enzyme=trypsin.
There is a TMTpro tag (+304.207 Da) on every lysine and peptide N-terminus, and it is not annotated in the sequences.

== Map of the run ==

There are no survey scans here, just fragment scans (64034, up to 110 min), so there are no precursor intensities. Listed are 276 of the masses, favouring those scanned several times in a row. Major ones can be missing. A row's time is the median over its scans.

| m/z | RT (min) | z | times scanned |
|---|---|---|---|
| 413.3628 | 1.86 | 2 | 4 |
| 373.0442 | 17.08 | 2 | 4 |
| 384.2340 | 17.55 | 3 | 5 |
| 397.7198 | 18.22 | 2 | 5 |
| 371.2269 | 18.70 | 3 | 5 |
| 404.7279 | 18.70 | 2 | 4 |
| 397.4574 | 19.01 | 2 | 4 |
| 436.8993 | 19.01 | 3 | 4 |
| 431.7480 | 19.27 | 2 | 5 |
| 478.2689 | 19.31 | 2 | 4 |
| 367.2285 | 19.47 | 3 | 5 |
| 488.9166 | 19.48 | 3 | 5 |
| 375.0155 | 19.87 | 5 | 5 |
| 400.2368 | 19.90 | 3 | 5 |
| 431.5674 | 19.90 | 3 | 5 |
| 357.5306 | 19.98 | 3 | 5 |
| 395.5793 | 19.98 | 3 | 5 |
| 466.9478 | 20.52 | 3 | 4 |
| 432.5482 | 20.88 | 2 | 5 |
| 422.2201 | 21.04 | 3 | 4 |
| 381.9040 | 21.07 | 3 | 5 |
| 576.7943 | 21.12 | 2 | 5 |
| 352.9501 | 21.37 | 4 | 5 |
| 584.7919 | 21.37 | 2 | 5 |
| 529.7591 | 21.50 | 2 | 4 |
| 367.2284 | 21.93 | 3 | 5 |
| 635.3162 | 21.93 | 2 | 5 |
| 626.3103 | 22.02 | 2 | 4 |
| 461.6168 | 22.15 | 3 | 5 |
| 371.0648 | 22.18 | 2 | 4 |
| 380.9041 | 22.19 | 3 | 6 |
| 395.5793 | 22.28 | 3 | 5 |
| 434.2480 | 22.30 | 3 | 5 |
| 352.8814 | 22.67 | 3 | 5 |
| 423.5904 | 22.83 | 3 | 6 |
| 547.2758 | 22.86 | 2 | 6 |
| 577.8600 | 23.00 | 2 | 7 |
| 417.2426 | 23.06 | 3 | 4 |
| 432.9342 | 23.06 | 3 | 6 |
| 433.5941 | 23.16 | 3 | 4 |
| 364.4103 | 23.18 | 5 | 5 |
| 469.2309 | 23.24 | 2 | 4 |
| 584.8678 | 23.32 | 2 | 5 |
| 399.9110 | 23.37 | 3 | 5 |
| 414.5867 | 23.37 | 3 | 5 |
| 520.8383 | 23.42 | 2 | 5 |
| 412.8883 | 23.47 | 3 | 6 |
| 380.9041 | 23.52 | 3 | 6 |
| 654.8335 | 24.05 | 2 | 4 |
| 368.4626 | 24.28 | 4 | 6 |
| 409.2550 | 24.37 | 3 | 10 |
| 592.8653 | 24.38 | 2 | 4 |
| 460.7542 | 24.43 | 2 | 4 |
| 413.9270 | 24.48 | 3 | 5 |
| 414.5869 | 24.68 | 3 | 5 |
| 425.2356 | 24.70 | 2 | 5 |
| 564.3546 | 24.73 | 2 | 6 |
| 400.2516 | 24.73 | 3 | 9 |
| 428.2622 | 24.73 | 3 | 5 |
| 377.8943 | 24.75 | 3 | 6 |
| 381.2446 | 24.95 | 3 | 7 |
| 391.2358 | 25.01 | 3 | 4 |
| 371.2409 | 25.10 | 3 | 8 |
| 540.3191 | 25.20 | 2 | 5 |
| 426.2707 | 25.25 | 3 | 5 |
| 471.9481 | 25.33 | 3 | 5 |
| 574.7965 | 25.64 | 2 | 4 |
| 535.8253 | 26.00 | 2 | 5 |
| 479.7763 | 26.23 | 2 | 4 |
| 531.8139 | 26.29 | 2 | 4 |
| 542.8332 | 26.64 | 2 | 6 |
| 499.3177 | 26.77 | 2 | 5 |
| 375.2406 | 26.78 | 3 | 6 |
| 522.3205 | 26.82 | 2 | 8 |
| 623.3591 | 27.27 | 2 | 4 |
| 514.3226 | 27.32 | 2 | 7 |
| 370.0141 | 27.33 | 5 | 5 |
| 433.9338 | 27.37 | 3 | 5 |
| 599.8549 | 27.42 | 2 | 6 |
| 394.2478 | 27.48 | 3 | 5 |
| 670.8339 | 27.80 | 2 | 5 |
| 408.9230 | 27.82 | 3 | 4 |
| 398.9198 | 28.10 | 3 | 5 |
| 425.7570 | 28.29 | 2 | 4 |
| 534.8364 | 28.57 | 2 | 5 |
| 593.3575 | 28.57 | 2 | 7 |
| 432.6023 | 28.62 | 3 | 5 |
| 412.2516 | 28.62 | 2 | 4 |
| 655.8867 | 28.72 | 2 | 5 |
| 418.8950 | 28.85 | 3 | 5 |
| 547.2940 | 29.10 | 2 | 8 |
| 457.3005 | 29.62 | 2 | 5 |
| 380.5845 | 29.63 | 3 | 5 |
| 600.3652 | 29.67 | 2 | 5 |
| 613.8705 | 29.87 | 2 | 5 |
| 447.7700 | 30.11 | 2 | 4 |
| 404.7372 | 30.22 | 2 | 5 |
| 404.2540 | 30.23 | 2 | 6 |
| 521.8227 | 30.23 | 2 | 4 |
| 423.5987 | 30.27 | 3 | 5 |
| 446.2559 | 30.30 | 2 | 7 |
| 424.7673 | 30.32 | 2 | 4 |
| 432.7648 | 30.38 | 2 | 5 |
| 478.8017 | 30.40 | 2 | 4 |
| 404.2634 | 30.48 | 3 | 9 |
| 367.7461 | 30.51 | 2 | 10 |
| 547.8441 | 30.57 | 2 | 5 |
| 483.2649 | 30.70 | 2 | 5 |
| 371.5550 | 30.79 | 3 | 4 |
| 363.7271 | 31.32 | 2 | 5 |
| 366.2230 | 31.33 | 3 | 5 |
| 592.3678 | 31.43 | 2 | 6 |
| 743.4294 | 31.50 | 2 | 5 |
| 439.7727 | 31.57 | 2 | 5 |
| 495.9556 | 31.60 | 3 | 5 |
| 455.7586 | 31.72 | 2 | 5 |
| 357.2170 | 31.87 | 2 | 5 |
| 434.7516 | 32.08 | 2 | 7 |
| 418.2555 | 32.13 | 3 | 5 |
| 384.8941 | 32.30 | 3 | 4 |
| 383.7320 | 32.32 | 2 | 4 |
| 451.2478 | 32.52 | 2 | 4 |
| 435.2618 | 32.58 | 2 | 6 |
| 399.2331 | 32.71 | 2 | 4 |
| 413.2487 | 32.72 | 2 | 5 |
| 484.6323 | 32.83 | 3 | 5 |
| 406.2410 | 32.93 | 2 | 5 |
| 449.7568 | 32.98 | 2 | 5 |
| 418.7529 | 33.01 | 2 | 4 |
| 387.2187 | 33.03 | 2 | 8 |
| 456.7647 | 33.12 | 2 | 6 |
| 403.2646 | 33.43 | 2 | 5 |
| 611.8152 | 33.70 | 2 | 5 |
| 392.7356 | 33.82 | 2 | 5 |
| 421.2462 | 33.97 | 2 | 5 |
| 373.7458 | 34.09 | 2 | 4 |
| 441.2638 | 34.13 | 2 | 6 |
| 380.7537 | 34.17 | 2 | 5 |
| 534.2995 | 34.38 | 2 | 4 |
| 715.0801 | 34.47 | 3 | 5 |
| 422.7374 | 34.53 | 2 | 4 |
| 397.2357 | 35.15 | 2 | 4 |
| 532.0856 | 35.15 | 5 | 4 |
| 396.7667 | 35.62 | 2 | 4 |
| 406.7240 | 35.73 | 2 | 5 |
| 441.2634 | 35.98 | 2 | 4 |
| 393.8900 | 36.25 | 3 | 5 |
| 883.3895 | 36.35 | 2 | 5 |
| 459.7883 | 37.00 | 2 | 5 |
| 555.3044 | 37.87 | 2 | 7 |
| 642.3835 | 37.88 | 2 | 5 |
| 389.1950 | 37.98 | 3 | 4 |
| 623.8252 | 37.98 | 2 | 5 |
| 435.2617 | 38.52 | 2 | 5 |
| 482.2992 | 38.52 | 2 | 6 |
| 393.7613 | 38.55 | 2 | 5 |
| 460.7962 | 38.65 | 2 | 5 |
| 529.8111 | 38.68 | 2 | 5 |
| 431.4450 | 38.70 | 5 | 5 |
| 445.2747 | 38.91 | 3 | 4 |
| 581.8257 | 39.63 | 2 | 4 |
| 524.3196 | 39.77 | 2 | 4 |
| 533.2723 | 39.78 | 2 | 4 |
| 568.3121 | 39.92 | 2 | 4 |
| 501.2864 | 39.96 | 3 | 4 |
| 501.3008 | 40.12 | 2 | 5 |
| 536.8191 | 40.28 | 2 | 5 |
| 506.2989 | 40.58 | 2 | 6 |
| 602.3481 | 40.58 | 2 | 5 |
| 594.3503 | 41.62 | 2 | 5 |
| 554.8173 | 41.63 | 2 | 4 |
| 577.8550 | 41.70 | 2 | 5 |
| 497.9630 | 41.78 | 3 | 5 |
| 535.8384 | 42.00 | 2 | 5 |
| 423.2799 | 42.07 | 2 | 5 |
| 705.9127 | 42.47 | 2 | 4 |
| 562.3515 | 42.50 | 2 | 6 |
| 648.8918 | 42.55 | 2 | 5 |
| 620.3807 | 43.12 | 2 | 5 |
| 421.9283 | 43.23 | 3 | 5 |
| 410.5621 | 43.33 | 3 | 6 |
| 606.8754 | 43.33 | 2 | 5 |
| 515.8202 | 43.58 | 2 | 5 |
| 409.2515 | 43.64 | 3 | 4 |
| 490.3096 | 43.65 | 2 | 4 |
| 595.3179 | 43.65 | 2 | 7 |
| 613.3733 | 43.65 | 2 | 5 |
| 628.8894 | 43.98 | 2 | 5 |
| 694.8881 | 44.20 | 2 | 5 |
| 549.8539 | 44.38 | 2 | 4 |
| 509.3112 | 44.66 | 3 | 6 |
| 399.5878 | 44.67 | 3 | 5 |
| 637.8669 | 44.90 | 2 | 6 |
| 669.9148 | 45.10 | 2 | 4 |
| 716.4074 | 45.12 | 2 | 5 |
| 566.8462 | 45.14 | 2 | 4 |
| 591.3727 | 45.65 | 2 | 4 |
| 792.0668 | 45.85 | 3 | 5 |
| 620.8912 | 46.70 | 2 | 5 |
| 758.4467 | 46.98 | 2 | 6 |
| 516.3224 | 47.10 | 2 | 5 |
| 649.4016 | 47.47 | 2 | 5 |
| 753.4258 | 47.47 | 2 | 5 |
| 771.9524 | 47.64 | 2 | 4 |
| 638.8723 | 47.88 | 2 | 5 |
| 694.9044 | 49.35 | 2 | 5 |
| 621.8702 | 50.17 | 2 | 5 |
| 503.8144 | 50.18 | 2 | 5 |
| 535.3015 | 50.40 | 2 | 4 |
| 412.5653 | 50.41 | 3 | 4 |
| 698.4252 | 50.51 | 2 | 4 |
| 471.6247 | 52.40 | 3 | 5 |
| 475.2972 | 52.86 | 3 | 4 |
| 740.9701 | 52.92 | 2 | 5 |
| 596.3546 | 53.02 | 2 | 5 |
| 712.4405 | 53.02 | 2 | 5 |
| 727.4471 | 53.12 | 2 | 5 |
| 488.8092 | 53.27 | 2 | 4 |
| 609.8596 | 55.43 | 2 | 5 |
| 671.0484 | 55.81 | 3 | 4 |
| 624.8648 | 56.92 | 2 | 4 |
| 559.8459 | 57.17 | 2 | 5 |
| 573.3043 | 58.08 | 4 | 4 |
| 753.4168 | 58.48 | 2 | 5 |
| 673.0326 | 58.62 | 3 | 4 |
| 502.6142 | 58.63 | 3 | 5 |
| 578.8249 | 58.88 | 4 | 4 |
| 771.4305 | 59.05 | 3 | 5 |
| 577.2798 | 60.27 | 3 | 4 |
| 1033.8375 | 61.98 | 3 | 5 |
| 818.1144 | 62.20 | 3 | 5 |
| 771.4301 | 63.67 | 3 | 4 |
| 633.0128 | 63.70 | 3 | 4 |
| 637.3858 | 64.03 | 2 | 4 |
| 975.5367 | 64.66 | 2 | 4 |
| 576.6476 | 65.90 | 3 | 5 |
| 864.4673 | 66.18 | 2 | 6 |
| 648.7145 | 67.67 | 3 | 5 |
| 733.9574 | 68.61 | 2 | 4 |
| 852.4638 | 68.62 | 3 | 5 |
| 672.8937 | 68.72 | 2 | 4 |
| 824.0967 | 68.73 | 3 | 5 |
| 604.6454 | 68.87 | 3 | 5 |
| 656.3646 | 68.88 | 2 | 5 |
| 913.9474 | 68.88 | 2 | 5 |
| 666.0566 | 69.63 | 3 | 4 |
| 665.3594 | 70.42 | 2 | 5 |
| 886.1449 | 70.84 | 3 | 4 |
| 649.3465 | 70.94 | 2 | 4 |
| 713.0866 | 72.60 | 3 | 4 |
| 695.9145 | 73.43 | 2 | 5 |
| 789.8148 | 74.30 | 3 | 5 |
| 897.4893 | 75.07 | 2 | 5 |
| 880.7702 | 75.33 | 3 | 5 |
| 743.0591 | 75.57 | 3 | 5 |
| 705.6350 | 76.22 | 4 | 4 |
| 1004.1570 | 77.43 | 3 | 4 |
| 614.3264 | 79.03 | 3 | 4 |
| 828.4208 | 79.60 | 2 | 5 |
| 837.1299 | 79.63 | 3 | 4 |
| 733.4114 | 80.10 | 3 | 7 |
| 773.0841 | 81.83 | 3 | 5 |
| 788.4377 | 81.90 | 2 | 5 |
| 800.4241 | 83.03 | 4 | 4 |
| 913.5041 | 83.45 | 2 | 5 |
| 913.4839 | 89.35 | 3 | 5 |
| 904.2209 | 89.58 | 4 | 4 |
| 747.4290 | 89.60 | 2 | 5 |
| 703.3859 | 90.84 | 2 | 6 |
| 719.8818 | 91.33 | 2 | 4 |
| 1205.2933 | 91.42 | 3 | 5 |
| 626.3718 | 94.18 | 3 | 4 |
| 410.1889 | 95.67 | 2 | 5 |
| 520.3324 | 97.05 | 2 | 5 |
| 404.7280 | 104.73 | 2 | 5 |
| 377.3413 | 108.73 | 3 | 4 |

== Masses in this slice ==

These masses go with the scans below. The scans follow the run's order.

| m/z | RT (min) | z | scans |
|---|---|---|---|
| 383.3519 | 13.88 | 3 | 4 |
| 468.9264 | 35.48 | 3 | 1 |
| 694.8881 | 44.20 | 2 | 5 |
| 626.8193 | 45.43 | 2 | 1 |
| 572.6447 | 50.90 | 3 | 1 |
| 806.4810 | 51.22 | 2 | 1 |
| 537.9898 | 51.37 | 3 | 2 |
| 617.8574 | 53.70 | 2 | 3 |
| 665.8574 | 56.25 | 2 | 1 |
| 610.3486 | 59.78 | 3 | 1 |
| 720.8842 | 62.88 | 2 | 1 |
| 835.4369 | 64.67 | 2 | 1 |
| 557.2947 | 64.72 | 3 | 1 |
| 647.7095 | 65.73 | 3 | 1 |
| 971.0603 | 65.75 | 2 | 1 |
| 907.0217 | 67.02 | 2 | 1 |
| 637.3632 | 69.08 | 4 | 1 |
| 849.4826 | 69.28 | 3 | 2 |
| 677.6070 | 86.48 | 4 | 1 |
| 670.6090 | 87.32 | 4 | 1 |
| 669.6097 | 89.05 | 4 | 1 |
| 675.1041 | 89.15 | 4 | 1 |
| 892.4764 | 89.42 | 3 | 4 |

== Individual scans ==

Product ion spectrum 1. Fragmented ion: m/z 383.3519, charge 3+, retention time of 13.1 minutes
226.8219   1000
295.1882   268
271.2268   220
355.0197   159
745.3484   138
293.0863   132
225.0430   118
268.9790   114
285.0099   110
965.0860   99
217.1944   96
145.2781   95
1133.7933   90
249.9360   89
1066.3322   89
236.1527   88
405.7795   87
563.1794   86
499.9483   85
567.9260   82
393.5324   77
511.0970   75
ID: unassigned

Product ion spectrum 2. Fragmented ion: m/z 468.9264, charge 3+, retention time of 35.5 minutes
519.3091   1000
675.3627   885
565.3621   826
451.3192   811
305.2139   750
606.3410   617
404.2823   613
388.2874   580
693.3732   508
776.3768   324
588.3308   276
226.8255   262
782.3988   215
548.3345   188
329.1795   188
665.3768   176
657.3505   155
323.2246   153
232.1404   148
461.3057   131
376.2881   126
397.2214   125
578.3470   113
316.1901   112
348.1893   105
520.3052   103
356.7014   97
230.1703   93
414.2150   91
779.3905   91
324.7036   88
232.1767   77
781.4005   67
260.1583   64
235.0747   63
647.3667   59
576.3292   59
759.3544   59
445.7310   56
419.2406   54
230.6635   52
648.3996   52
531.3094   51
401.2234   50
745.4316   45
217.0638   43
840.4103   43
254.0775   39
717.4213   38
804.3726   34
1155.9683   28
ID: VDSSM(ox)NK [0.99]
Peak identities: 217.0638 int. SM(ox)-18, 235.0747 int. SM(ox), 305.2139 intact tag, 324.7036 y3-64^2+, 348.1893 y3-17^2+, 356.7014 y3^2+, 376.2881 a1, 404.2823 b1, 451.3192 y1, 519.3091 b2, 548.3345 y2-17, 565.3621 y2, 578.3470 a3, 588.3308 b3-18, 606.3410 b3, 648.3996 y3-64, 665.3768 a4, 675.3627 b4-18, 693.3732 b4, 782.3988 y4-17, 840.4103 b5

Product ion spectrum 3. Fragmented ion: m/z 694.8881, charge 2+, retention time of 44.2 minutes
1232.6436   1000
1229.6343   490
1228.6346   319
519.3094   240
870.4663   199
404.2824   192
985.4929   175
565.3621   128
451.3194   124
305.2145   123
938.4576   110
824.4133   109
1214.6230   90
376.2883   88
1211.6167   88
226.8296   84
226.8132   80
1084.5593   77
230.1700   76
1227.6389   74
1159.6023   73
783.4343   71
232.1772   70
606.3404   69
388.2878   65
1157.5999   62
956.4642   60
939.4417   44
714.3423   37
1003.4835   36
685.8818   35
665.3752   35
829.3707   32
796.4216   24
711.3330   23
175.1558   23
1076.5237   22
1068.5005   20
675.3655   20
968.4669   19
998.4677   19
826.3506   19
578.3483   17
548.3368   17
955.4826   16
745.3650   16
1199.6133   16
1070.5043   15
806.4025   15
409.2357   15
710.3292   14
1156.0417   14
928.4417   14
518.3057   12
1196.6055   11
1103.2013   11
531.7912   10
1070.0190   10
Relative to scan 2, this peptide measures about 16.00 Da lighter. Shared peaks include scan 2's b1, b2, b3, y1 and y2. Shifted by that mass: that scan's b5 to 824.4133.
ID: VDSSMNK [0.99]
Peak identities: 305.2145 intact tag, 376.2883 a1, 404.2824 b1, 451.3194 y1, 519.3094 b2, 548.3368 y2-17, 565.3621 y2, 578.3483 a3, 606.3404 b3, 675.3655 b4-18, 685.8818 p-18^2+, 783.4343 y4, 796.4216 a5, 806.4025 b5-18, 824.4133 b5, 870.4663 y5, 938.4576 b6, 968.4669 y6-17, 985.4929 y6

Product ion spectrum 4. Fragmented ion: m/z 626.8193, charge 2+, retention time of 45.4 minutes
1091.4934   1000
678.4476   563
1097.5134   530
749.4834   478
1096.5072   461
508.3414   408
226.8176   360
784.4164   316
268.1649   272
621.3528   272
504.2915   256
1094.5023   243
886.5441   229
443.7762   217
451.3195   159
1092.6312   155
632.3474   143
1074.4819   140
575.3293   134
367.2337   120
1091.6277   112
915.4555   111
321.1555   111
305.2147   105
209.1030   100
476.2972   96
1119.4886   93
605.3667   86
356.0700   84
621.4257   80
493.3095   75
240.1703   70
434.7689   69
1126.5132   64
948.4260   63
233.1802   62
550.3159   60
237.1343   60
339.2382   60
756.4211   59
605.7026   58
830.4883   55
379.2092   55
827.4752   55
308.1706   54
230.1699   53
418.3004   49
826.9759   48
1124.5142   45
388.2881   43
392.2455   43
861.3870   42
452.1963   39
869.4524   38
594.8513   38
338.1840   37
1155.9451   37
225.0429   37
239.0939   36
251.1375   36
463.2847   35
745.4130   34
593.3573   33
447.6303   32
ID: SASAYMYR [0.70]
Peak identities: 305.2147 intact tag, 321.1555 y2-17, 338.1840 y2, 392.2455 b1, 452.1963 y3-17, 463.2847 b2, 550.3159 b3, 593.3573 a4, 621.3528 b4, 756.4211 a5, 784.4164 b5, 861.3870 y7, 915.4555 b6

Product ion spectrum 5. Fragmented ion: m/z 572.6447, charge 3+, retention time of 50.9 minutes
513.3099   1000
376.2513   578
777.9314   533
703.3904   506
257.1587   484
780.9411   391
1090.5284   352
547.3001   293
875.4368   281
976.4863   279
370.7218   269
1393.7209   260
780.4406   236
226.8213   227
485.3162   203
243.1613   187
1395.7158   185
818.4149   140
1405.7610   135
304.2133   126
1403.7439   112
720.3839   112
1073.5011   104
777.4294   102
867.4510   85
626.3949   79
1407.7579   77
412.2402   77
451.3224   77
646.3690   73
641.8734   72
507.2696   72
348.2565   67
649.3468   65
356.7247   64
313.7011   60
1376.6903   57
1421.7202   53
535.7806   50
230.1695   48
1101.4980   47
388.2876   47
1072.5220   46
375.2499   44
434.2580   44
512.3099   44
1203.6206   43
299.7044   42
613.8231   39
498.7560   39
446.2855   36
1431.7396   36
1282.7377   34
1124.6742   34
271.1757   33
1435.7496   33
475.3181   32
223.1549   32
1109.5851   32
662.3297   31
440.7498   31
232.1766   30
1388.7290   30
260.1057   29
ID: AHINTGDGVGMAIR [0.75] / AHINTGDGVGMALR [0.25]
I/L variants: identical fragment masses.
Peak identities (top candidate): 257.1587 b2^2+, 260.1057 int. GMA, 271.1757 y2-17, 313.7011 b3^2+, 348.2565 a1, 370.7218 b4^2+, 376.2513 b1, 412.2402 b5-18^2+, 440.7498 b6-18^2+, 485.3162 a2, 498.7560 b7-17^2+, 507.2696 b7^2+, 513.3099 b2, 535.7806 b8^2+, 547.3001 y5, 613.8231 b10^2+, 626.3949 b3, 646.3690 y6, 662.3297 y13-17^2+, 703.3904 y7, 818.4149 y8, 875.4368 y9, 976.4863 y10, 1072.5220 y11-18, 1073.5011 y11-17, 1090.5284 y11, 1203.6206 y12

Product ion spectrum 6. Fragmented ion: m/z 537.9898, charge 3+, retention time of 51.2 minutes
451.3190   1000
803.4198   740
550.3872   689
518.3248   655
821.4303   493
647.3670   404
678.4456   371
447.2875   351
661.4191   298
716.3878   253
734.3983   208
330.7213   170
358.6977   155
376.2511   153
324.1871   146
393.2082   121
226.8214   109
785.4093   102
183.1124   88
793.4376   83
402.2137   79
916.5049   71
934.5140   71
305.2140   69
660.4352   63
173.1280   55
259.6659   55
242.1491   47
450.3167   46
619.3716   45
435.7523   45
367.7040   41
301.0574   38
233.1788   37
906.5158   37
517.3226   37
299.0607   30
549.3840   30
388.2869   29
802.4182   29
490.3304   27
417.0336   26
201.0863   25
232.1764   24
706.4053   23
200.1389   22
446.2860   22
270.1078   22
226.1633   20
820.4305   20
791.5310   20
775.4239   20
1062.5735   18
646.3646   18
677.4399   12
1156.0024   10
ID: AAAESSIQVK [0.99]
Peak identities: 201.0863 int. AE, 226.1633 y1^2+, 242.1491 int. IQ, 305.2140 intact tag, 376.2511 b1, 447.2875 b2, 451.3190 y1, 490.3304 a3, 518.3248 b3, 550.3872 y2, 619.3716 a4, 647.3670 b4, 660.4352 y3-18, 661.4191 y3-17, 678.4456 y3, 706.4053 a5, 716.3878 b5-18, 734.3983 b5, 791.5310 y4, 793.4376 a6, 803.4198 b6-18, 821.4303 b6, 906.5158 a7, 916.5049 b7-18, 934.5140 b7, 1062.5735 b8

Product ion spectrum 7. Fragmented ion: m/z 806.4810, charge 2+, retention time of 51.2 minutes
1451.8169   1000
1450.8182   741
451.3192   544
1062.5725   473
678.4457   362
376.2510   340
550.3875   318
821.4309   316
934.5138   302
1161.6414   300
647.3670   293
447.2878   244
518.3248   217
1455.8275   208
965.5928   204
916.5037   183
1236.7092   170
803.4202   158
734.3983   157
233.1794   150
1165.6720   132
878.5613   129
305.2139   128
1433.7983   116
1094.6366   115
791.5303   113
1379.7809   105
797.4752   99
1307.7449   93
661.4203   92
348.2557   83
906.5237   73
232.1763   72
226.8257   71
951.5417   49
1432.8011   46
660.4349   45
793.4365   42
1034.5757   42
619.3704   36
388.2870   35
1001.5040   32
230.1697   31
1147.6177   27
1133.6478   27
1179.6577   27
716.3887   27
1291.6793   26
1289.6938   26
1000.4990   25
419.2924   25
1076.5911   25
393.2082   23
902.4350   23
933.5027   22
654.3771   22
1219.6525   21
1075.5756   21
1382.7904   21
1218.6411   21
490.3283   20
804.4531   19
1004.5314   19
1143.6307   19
Same neutral mass as scan 6, in a different charge state and at about the same time. Shared peaks include that scan's b5, b6, b7, b8, y1, y2, y3 and y4.
ID: AAAESSIQVK [0.99]
Peak identities: 305.2139 intact tag, 348.2557 a1, 376.2510 b1, 419.2924 a2, 447.2878 b2, 451.3192 y1, 490.3283 a3, 518.3248 b3, 550.3875 y2, 619.3704 a4, 647.3670 b4, 660.4349 y3-18, 661.4203 y3-17, 678.4457 y3, 716.3887 b5-18, 734.3983 b5, 791.5303 y4, 793.4365 a6, 797.4752 p-18^2+, 803.4202 b6-18, 821.4309 b6, 878.5613 y5, 906.5237 a7, 916.5037 b7-18, 934.5138 b7, 965.5928 y6, 1034.5757 a8, 1062.5725 b8, 1094.6366 y7, 1133.6478 a9, 1143.6307 b9-18, 1161.6414 b9, 1165.6720 y8, 1236.7092 y9

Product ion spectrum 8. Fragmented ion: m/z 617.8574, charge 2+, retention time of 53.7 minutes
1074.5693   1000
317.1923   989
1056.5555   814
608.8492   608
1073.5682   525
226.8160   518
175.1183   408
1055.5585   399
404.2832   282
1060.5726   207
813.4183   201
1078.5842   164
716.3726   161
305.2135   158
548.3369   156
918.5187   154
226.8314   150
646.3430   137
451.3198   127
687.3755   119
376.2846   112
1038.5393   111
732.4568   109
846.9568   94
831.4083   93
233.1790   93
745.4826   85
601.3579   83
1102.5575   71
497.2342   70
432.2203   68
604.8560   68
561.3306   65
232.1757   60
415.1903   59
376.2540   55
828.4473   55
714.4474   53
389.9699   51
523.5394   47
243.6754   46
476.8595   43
ID: unidentified

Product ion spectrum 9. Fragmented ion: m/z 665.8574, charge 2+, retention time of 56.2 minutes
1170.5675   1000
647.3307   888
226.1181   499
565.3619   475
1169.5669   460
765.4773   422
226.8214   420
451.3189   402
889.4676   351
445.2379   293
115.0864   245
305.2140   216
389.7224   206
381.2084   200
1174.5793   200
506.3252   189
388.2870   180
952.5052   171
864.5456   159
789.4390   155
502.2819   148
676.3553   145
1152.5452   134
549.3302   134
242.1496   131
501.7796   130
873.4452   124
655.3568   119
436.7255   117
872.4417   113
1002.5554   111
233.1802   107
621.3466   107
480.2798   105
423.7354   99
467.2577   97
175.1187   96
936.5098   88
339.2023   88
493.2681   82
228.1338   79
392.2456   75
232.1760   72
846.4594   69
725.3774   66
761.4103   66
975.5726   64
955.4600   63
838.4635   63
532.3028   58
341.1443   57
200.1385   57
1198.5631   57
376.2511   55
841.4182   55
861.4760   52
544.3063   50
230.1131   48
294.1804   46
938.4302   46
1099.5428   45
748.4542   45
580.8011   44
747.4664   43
ID: ANGELFYGR [0.90]
Peak identities: 175.1187 y1, 305.2140 intact tag, 376.2511 b1, 655.3568 y5, 676.3553 b4, 789.4390 b5, 841.4182 y7, 936.5098 b6, 938.4302 y8-17, 955.4600 y8

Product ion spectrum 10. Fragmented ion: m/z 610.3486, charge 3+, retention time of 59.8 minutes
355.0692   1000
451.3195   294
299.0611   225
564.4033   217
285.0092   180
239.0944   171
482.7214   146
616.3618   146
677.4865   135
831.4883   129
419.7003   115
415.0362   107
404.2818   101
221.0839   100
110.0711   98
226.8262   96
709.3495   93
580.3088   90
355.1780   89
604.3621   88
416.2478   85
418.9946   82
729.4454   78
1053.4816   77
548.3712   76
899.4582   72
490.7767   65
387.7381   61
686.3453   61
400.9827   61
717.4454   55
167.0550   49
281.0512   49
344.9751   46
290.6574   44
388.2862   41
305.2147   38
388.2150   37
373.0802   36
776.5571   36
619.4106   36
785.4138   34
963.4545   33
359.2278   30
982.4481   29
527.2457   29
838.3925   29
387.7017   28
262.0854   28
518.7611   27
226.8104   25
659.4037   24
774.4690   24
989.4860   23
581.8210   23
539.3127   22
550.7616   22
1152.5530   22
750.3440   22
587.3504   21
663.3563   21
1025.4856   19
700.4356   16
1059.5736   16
ID: GAM(ox)EESGAVLIK [0.99]
Peak identities: 305.2147 intact tag, 451.3195 y1, 564.4033 y2, 580.3088 b3, 616.3618 y9-18^2+, 677.4865 y3, 709.3495 b4, 776.5571 y4, 838.3925 b5, 982.4481 b7, 989.4860 b8-64, 1025.4856 a8, 1053.4816 b8, 1152.5530 b9
Looks chimeric with: GEILGGM(ox)AAVEQPEKPAAQPK (5+), giving 548.3712 y2, 604.3621 b3, 717.4454 b4, 774.4690 b5, 831.4883 b6

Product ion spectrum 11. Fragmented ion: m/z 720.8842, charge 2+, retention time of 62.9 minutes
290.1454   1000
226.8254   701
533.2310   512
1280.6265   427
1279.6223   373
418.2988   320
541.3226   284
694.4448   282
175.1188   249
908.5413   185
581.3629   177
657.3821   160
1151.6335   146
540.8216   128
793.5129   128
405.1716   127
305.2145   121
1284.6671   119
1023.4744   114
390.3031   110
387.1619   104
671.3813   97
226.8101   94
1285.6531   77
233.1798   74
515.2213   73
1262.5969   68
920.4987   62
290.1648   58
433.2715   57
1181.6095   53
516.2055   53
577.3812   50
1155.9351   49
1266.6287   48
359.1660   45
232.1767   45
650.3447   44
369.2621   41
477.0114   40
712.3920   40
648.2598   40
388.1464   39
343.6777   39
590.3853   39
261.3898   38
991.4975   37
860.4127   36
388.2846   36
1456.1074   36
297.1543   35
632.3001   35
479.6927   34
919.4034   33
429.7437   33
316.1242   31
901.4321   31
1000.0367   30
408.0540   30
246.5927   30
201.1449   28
ID: IYLVDQN(deam)DR [0.99]
Peak identities: 175.1188 y1, 290.1454 y2, 305.2145 intact tag, 387.1619 y3-18, 388.1464 y3-17, 390.3031 a1, 405.1716 y3, 418.2988 b1, 515.2213 y4-18, 516.2055 y4-17, 533.2310 y4, 581.3629 b2, 648.2598 y5, 694.4448 b3, 793.5129 b4, 860.4127 y7, 908.5413 b5, 1023.4744 y8, 1151.6335 b7

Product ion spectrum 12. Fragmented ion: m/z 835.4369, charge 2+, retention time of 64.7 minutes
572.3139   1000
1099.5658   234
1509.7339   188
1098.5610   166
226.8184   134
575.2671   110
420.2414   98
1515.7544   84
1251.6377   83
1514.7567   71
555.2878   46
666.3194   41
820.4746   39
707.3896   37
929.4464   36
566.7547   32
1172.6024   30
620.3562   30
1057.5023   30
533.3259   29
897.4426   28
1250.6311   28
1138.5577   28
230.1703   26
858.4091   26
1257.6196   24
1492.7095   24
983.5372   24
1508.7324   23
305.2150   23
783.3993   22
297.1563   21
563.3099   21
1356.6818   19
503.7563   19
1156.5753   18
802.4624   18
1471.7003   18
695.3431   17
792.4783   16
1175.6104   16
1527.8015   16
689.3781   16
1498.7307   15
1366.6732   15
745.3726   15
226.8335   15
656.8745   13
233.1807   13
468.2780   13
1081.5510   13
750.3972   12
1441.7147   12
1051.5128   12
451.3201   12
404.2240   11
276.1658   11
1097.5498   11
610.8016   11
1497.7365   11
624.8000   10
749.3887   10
ID: DLSSLYDPAQTR [0.99]
Peak identities: 276.1658 y2, 297.1563 int. PAQ, 305.2150 intact tag, 404.2240 y3, 420.2414 b1, 533.3259 b2, 555.2878 y5-17, 572.3139 y5, 620.3562 b3, 689.3781 b4-18, 707.3896 b4, 792.4783 a5, 802.4624 b5-18, 820.4746 b5, 983.5372 b6, 1098.5610 b7, 1250.6311 y11
Looks chimeric with: YWENHDVTVQAYSSAQFR (3+), giving 695.3431 y6, 783.3993 b3, 858.4091 y7, 897.4426 b4, 929.4464 y8, 1057.5023 y9, 1156.5753 y10, 1257.6196 y11, 1356.6818 y12

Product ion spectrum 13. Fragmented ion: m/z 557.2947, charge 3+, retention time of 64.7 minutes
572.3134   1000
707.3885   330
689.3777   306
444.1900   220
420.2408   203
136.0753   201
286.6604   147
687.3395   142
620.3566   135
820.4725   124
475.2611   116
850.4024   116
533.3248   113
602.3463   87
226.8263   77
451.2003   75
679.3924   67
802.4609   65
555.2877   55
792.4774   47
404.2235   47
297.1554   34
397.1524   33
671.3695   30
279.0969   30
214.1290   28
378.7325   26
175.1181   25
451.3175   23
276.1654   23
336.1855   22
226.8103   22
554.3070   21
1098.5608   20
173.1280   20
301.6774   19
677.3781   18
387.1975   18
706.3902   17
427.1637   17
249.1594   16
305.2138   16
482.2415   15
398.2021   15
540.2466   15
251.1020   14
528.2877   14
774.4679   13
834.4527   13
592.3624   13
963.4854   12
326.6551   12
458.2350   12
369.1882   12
Same neutral mass as scan 12, at another charge and at about the same time. Shared peaks include that scan's b2, b3, b4, b5, b7, y2, y3 and y5.
ID: DLSSLYDPAQTR [0.99]
Peak identities: 136.0753 imm. Y, 175.1181 y1, 251.1020 int. YD-28, 276.1654 y2, 279.0969 int. YD, 286.6604 y5^2+, 297.1554 int. PAQ, 305.2138 intact tag, 387.1975 y3-17, 398.2021 int. PAQT, 404.2235 y3, 420.2408 b1, 458.2350 y4-17, 475.2611 y4, 482.2415 y8^2+, 533.3248 b2, 554.3070 y5-18, 555.2877 y5-17, 572.3134 y5, 592.3624 a3, 602.3463 b3-18, 620.3566 b3, 679.3924 a4, 687.3395 y6, 689.3777 b4-18, 707.3885 b4, 792.4774 a5, 802.4609 b5-18, 820.4725 b5, 850.4024 y7, 963.4854 y8, 1098.5608 b7

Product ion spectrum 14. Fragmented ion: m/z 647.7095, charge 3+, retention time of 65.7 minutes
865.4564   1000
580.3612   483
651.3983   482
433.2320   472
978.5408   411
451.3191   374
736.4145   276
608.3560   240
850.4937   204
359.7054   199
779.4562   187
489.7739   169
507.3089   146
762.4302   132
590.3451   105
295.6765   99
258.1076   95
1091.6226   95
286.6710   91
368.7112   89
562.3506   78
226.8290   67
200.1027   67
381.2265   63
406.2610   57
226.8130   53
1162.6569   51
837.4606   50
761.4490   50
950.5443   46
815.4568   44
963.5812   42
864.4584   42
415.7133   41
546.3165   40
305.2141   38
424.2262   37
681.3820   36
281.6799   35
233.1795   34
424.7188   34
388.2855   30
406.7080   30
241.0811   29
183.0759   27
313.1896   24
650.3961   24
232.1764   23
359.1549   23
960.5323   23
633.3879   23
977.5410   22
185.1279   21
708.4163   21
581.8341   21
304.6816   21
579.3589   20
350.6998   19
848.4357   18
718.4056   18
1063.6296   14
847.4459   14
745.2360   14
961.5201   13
ID: TTTQELLAQAEK [0.99]
Peak identities: 185.1279 int. LA, 200.1027 int. AQ, 258.1076 int. QE, 281.6799 y2-18^2+, 305.2141 intact tag, 359.1549 int. TQE, 381.2265 y4-18^2+, 406.2610 b1, 451.3191 y1, 507.3089 b2, 562.3506 y2-18, 580.3612 y2, 590.3451 b3-18, 608.3560 b3, 633.3879 y3-18, 651.3983 y3, 708.4163 a4, 718.4056 b4-18, 736.4145 b4, 761.4490 y4-18, 762.4302 y4-17, 779.4562 y4, 837.4606 a5, 847.4459 b5-18, 848.4357 b5-17, 850.4937 y5, 865.4564 b5, 950.5443 a6, 960.5323 b6-18, 961.5201 b6-17, 963.5812 y6, 978.5408 b6, 1063.6296 a7, 1091.6226 b7, 1162.6569 b8

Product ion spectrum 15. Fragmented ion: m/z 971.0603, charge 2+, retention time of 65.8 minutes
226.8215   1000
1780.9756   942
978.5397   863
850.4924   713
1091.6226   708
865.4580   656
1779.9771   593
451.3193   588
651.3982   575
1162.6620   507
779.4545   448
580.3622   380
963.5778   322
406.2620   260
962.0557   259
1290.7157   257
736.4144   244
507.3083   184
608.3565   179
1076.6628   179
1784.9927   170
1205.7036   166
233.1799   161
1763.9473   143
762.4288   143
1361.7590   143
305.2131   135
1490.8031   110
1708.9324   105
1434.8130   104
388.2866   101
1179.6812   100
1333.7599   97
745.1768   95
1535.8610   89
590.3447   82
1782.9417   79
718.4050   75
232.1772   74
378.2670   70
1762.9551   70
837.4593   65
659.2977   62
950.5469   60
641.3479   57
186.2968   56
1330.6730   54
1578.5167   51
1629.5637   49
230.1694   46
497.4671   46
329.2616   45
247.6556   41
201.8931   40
The same neutral mass as scan 14, in a different charge state and at about the same time. Shared peaks include scan 14's b7, b8, y1, y2, y3, y4, y5 and y6.
ID: TTTQELLAQAEK [0.99]
Peak identities: 305.2131 intact tag, 378.2670 a1, 406.2620 b1, 451.3193 y1, 507.3083 b2, 580.3622 y2, 590.3447 b3-18, 608.3565 b3, 651.3982 y3, 718.4050 b4-18, 736.4144 b4, 762.4288 y4-17, 779.4545 y4, 837.4593 a5, 850.4924 y5, 865.4580 b5, 950.5469 a6, 962.0557 p-18^2+, 963.5778 y6, 978.5397 b6, 1076.6628 y7, 1091.6226 b7, 1162.6620 b8, 1205.7036 y8, 1290.7157 b9, 1333.7599 y9, 1361.7590 b10, 1434.8130 y10, 1490.8031 b11, 1535.8610 y11

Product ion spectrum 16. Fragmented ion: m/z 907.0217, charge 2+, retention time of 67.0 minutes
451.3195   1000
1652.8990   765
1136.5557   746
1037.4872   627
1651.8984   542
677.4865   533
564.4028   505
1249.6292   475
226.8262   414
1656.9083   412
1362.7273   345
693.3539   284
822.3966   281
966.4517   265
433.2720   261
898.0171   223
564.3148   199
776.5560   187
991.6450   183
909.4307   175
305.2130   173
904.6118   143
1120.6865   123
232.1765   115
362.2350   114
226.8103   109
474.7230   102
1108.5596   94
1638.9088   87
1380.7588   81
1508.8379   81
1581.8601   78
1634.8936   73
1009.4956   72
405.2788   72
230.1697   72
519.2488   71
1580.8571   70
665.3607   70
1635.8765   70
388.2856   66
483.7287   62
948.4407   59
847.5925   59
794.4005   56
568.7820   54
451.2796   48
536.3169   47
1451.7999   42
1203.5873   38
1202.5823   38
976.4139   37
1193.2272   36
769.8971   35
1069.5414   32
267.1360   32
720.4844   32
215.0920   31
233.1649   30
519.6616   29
Against scan 10, this peptide measures about 16.00 Da lighter. Recurring here: that scan's y1, y2, y3 and y4. Moved by the same mass: that scan's b3 to 564.3148, b4 to 693.3539, b5 to 822.3966, b7 to 966.4517, b8 to 1037.4872.
ID: GAMEESGAVLIK [0.99]
Peak identities: 305.2130 intact tag, 362.2350 b1, 405.2788 a2, 433.2720 b2, 451.3195 y1, 536.3169 a3, 564.3148 b3, 564.4028 y2, 665.3607 a4, 677.4865 y3, 693.3539 b4, 776.5560 y4, 794.4005 a5, 822.3966 b5, 847.5925 y5, 898.0171 p-18^2+, 904.6118 y6, 909.4307 b6, 948.4407 b7-18, 966.4517 b7, 991.6450 y7, 1009.4956 a8, 1037.4872 b8, 1108.5596 a9, 1120.6865 y8, 1136.5557 b9, 1249.6292 b10, 1362.7273 b11, 1380.7588 y10, 1451.7999 y11

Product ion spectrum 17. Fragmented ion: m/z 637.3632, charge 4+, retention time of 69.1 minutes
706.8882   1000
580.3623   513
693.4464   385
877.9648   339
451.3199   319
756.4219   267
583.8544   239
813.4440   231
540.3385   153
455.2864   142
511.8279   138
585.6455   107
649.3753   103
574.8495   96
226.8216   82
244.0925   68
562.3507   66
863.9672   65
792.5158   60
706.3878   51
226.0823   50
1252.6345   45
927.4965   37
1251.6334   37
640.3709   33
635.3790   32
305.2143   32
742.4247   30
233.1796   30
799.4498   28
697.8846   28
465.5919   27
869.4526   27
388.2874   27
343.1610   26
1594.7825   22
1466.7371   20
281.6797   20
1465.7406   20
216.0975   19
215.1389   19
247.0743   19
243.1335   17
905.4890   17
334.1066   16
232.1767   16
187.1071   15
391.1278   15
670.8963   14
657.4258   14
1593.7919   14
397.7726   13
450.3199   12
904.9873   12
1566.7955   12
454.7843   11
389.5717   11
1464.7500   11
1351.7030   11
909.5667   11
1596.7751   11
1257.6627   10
ID: GKDLGSMDVNEVIEK [0.99]
Peak identities: 215.1389 int. IE-28, 216.0975 int. NE-28, 226.0823 int. NE-18, 243.1335 int. IE, 244.0925 int. NE, 247.0743 int. MD, 281.6797 y2-18^2+, 305.2143 intact tag, 334.1066 int. SMD, 343.1610 int. VNE, 391.1278 int. GSMD, 397.7726 b2^2+, 451.3199 y1, 455.2864 b3^2+, 511.8279 b4^2+, 540.3385 b5^2+, 562.3507 y2-18, 574.8495 b6-18^2+, 580.3623 y2, 583.8544 b6^2+, 640.3709 b7-18^2+, 649.3753 b7^2+, 693.4464 y3, 697.8846 b8-18^2+, 706.8882 b8^2+, 756.4219 b9^2+, 792.5158 y4, 813.4440 b10^2+, 869.4526 b11-17^2+, 877.9648 b11^2+, 909.5667 b3, 927.4965 b12^2+

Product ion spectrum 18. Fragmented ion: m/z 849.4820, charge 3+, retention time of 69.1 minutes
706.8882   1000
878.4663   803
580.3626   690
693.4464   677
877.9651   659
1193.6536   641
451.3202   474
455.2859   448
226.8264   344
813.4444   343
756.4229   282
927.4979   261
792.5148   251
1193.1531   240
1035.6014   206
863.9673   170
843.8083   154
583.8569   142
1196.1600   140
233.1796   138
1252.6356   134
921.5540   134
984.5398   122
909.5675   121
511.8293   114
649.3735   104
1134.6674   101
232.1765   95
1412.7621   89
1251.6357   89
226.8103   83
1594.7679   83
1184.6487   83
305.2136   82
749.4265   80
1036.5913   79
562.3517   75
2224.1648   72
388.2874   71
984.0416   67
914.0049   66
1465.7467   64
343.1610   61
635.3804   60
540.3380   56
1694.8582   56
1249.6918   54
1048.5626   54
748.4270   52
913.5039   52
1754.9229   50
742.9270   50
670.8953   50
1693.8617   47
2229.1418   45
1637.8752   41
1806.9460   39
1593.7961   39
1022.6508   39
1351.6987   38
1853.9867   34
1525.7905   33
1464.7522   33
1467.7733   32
The same neutral mass as scan 17, at another charge and at about the same time. The peaks in common include that scan's b9^2+, b10^2+, b11^2+, b12^2+, y1, y2, y3 and y4.
ID: GKDLGSMDVNEVIEK [0.99]
Peak identities: 305.2136 intact tag, 343.1610 int. VNE, 451.3202 y1, 455.2859 b3^2+, 511.8293 b4^2+, 540.3380 b5^2+, 562.3517 y2-18, 580.3626 y2, 583.8569 b6^2+, 649.3735 b7^2+, 693.4464 y3, 706.8882 b8^2+, 756.4229 b9^2+, 792.5148 y4, 813.4444 b10^2+, 843.8083 p-17^3+, 877.9651 b11^2+, 878.4663 b11^2+ 13C, 909.5675 b3, 921.5540 y5, 927.4979 b12^2+, 984.0416 b13^2+, 984.5398 b13^2+ 13C, 1022.6508 b4, 1035.6014 y6, 1048.5626 b14^2+, 1134.6674 y7, 1249.6918 y8, 1412.7621 b8, 1467.7733 y10, 1637.8752 y12, 1754.9229 b11, 1853.9867 b12

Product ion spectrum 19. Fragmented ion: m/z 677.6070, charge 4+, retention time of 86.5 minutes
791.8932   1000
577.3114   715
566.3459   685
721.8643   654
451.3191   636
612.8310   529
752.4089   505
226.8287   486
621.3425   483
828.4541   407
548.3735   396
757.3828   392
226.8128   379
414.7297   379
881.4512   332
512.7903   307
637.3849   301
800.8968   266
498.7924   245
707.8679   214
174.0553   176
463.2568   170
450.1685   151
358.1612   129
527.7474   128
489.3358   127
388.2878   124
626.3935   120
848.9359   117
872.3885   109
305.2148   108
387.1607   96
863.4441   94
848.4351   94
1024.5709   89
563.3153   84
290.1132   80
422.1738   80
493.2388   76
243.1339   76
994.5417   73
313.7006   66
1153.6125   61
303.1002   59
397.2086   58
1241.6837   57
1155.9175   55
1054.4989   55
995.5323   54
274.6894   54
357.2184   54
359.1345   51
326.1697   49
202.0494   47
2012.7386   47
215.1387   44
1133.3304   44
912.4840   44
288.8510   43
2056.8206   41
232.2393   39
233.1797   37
ID: ALHSDPVEAW(diox)ASIIEDADK [0.90]
Peak identities: 215.1387 int. IE-28, 243.1339 int. IE, 290.1132 int. AW(diox), 305.2148 intact tag, 313.7006 b3^2+, 326.1697 int. PVE, 357.2184 b4^2+, 358.1612 int. IED, 397.2086 int. PVEA, 414.7297 b5^2+, 451.3191 y1, 463.2568 b6^2+, 489.3358 b2, 512.7903 b7^2+, 566.3459 y2, 577.3114 b8^2+, 612.8310 b9^2+, 626.3935 b3, 637.3849 y3, 721.8643 b10^2+, 752.4089 y4, 757.3828 b11^2+, 791.8932 b12-18^2+, 800.8968 b12^2+, 828.4541 b5, 848.4351 b13-18^2+, 848.9359 b13-18^2+ 13C, 863.4441 y5-18, 881.4512 y5, 994.5417 y6, 1024.5709 b7, 1153.6125 b8

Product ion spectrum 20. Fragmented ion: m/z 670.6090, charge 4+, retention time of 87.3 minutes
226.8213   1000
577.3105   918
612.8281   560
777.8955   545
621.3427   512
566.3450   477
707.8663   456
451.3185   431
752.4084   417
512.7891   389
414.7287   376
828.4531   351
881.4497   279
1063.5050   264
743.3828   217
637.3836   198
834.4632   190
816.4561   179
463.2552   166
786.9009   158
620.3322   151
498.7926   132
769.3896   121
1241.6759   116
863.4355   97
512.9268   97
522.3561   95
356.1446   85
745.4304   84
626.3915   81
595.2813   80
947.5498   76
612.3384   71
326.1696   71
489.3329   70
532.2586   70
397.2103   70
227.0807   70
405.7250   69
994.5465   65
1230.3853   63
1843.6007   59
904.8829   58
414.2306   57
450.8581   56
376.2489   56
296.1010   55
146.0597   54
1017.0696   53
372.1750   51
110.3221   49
Relative to scan 19, the neutral mass is about 27.99 Da lighter. The peaks in common include that scan's b7^2+, b8^2+, b9^2+, y1, y2, y3, y4 and y5. Moved by the same mass, divided by the ion's charge: that scan's b10^2+ to 707.8663, b11^2+ to 743.3828, b12^2+ to 786.9009.
ID: ALHSDPVEAW(kyn)ASIIEDADK [0.90]
Peak identities: 326.1696 int. PVE, 376.2489 b1, 405.7250 b5-18^2+, 414.7287 b5^2+, 451.3185 y1, 463.2552 b6^2+, 489.3329 b2, 512.7891 b7^2+, 566.3450 y2, 577.3105 b8^2+, 612.8281 b9^2+, 626.3915 b3, 637.3836 y3, 707.8663 b10^2+, 743.3828 b11^2+, 752.4084 y4, 777.8955 b12-18^2+, 786.9009 b12^2+, 828.4531 b5, 863.4355 y5-18, 881.4497 y5

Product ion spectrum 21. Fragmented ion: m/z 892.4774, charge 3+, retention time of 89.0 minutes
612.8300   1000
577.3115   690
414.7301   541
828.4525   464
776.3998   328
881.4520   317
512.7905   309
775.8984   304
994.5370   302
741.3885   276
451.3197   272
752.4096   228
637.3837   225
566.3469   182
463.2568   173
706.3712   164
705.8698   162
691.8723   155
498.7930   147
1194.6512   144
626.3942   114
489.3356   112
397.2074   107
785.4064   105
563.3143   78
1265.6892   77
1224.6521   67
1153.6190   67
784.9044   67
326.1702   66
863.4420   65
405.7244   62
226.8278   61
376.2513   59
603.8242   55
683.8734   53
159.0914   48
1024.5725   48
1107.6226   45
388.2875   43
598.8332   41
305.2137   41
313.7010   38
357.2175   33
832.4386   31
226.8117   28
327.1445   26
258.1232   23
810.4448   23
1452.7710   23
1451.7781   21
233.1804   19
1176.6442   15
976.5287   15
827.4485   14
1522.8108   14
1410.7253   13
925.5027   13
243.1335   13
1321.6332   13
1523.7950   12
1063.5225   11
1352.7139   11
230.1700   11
Relative to scan 20, this peptide measures about 4.00 Da lighter. Recurring here: that scan's b7^2+, b8^2+, b9^2+, y1, y2, y3, y4 and y5. Shifted by that mass, divided by the ion's charge: that scan's b10^2+ to 705.8698, b11^2+ to 741.3885, b12^2+ to 784.9044.
ID: ALHSDPVEAWASIIEDADK [0.99]
Peak identities: 159.0914 imm. W, 243.1335 int. IE, 258.1232 int. AW, 305.2137 intact tag, 313.7010 b3^2+, 326.1702 int. PVE, 357.2175 b4^2+, 376.2513 b1, 397.2074 int. PVEA, 405.7244 b5-18^2+, 414.7301 b5^2+, 451.3197 y1, 463.2568 b6^2+, 489.3356 b2, 512.7905 b7^2+, 566.3469 y2, 577.3115 b8^2+, 603.8242 b9-18^2+, 612.8300 b9^2+, 626.3942 b3, 637.3837 y3, 705.8698 b10^2+, 706.3712 b10^2+ 13C, 741.3885 b11^2+, 752.4096 y4, 775.8984 b12-18^2+, 776.3998 b12-18^2+ 13C, 784.9044 b12^2+, 785.4064 b12^2+ 13C, 810.4448 b5-18, 828.4525 b5, 832.4386 b13-18^2+, 863.4420 y5-18, 881.4520 y5, 925.5027 b6, 976.5287 y6-18, 994.5370 y6, 1024.5725 b7, 1107.6226 y7, 1153.6190 b8, 1176.6442 y8-18, 1194.6512 y8, 1224.6521 b9, 1265.6892 y9, 1410.7253 b10, 1451.7781 y10, 1452.7710 y10 13C, 1522.8108 y11

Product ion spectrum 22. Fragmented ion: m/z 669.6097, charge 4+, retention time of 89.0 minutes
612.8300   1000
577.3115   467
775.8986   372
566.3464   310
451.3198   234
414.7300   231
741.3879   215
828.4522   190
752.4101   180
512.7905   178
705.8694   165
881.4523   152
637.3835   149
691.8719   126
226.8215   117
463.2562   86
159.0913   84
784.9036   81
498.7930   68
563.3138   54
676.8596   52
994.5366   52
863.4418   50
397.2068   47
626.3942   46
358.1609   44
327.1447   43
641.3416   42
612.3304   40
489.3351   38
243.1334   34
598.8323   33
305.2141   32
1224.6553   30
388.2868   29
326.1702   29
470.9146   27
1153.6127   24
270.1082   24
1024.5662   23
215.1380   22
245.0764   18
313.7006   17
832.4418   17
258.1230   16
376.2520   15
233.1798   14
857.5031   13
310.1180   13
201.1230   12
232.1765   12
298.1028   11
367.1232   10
The same neutral mass as scan 21, at another charge and at about the same time. The peaks in common include scan 21's b11^2+, b12^2+, y1, y2, y3, y4, y5 and y6.
ID: ALHSDPVEAWASIIEDADK [0.99]
Peak identities: 159.0913 imm. W, 201.1230 int. SI, 215.1380 int. IE-28, 243.1334 int. IE, 245.0764 int. ED, 258.1230 int. AW, 305.2141 intact tag, 313.7006 b3^2+, 326.1702 int. PVE, 358.1609 int. IED, 376.2520 b1, 397.2068 int. PVEA, 414.7300 b5^2+, 451.3198 y1, 463.2562 b6^2+, 489.3351 b2, 512.7905 b7^2+, 566.3464 y2, 577.3115 b8^2+, 612.8300 b9^2+, 626.3942 b3, 637.3835 y3, 705.8694 b10^2+, 741.3879 b11^2+, 752.4101 y4, 775.8986 b12-18^2+, 784.9036 b12^2+, 828.4522 b5, 832.4418 b13-18^2+, 863.4418 y5-18, 881.4523 y5, 994.5366 y6, 1024.5662 b7, 1153.6127 b8, 1224.6553 b9

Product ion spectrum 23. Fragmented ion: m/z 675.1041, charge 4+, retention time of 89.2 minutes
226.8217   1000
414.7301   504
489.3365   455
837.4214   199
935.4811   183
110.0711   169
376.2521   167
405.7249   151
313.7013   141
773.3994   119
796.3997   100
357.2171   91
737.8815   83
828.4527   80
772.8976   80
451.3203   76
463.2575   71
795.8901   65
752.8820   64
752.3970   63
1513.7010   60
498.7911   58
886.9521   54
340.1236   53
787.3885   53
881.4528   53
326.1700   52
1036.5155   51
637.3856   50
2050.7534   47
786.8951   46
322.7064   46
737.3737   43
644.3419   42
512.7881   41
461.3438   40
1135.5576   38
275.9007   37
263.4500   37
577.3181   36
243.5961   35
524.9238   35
ID: unidentified

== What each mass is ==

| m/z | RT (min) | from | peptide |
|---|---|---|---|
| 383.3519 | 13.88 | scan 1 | no label |
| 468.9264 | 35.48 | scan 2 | VDSSM(ox)NK |
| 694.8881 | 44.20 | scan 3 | VDSSMNK |
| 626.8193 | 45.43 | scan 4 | SASAYMYR (uncertain) |
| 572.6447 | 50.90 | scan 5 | AHINTGDGVGMAIR (I or L uncertain) |
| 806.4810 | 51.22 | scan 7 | AAAESSIQVK |
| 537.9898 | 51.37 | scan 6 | AAAESSIQVK |
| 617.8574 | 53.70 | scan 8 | no label |
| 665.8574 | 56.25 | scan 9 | ANGELFYGR |
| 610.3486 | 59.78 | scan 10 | GAM(ox)EESGAVLIK |
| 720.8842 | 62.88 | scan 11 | IYLVDQN(deam)DR |
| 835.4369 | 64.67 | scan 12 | DLSSLYDPAQTR |
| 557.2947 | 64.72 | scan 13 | DLSSLYDPAQTR |
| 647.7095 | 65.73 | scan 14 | TTTQELLAQAEK |
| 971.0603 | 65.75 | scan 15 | TTTQELLAQAEK |
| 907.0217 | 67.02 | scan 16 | GAMEESGAVLIK |
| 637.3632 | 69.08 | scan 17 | GKDLGSMDVNEVIEK |
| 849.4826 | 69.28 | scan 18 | GKDLGSMDVNEVIEK |
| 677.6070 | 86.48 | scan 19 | ALHSDPVEAW(diox)ASIIEDADK |
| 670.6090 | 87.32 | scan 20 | ALHSDPVEAW(kyn)ASIIEDADK |
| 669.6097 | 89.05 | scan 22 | ALHSDPVEAWASIIEDADK |
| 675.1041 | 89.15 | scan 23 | no label |
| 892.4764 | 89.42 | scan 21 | ALHSDPVEAWASIIEDADK |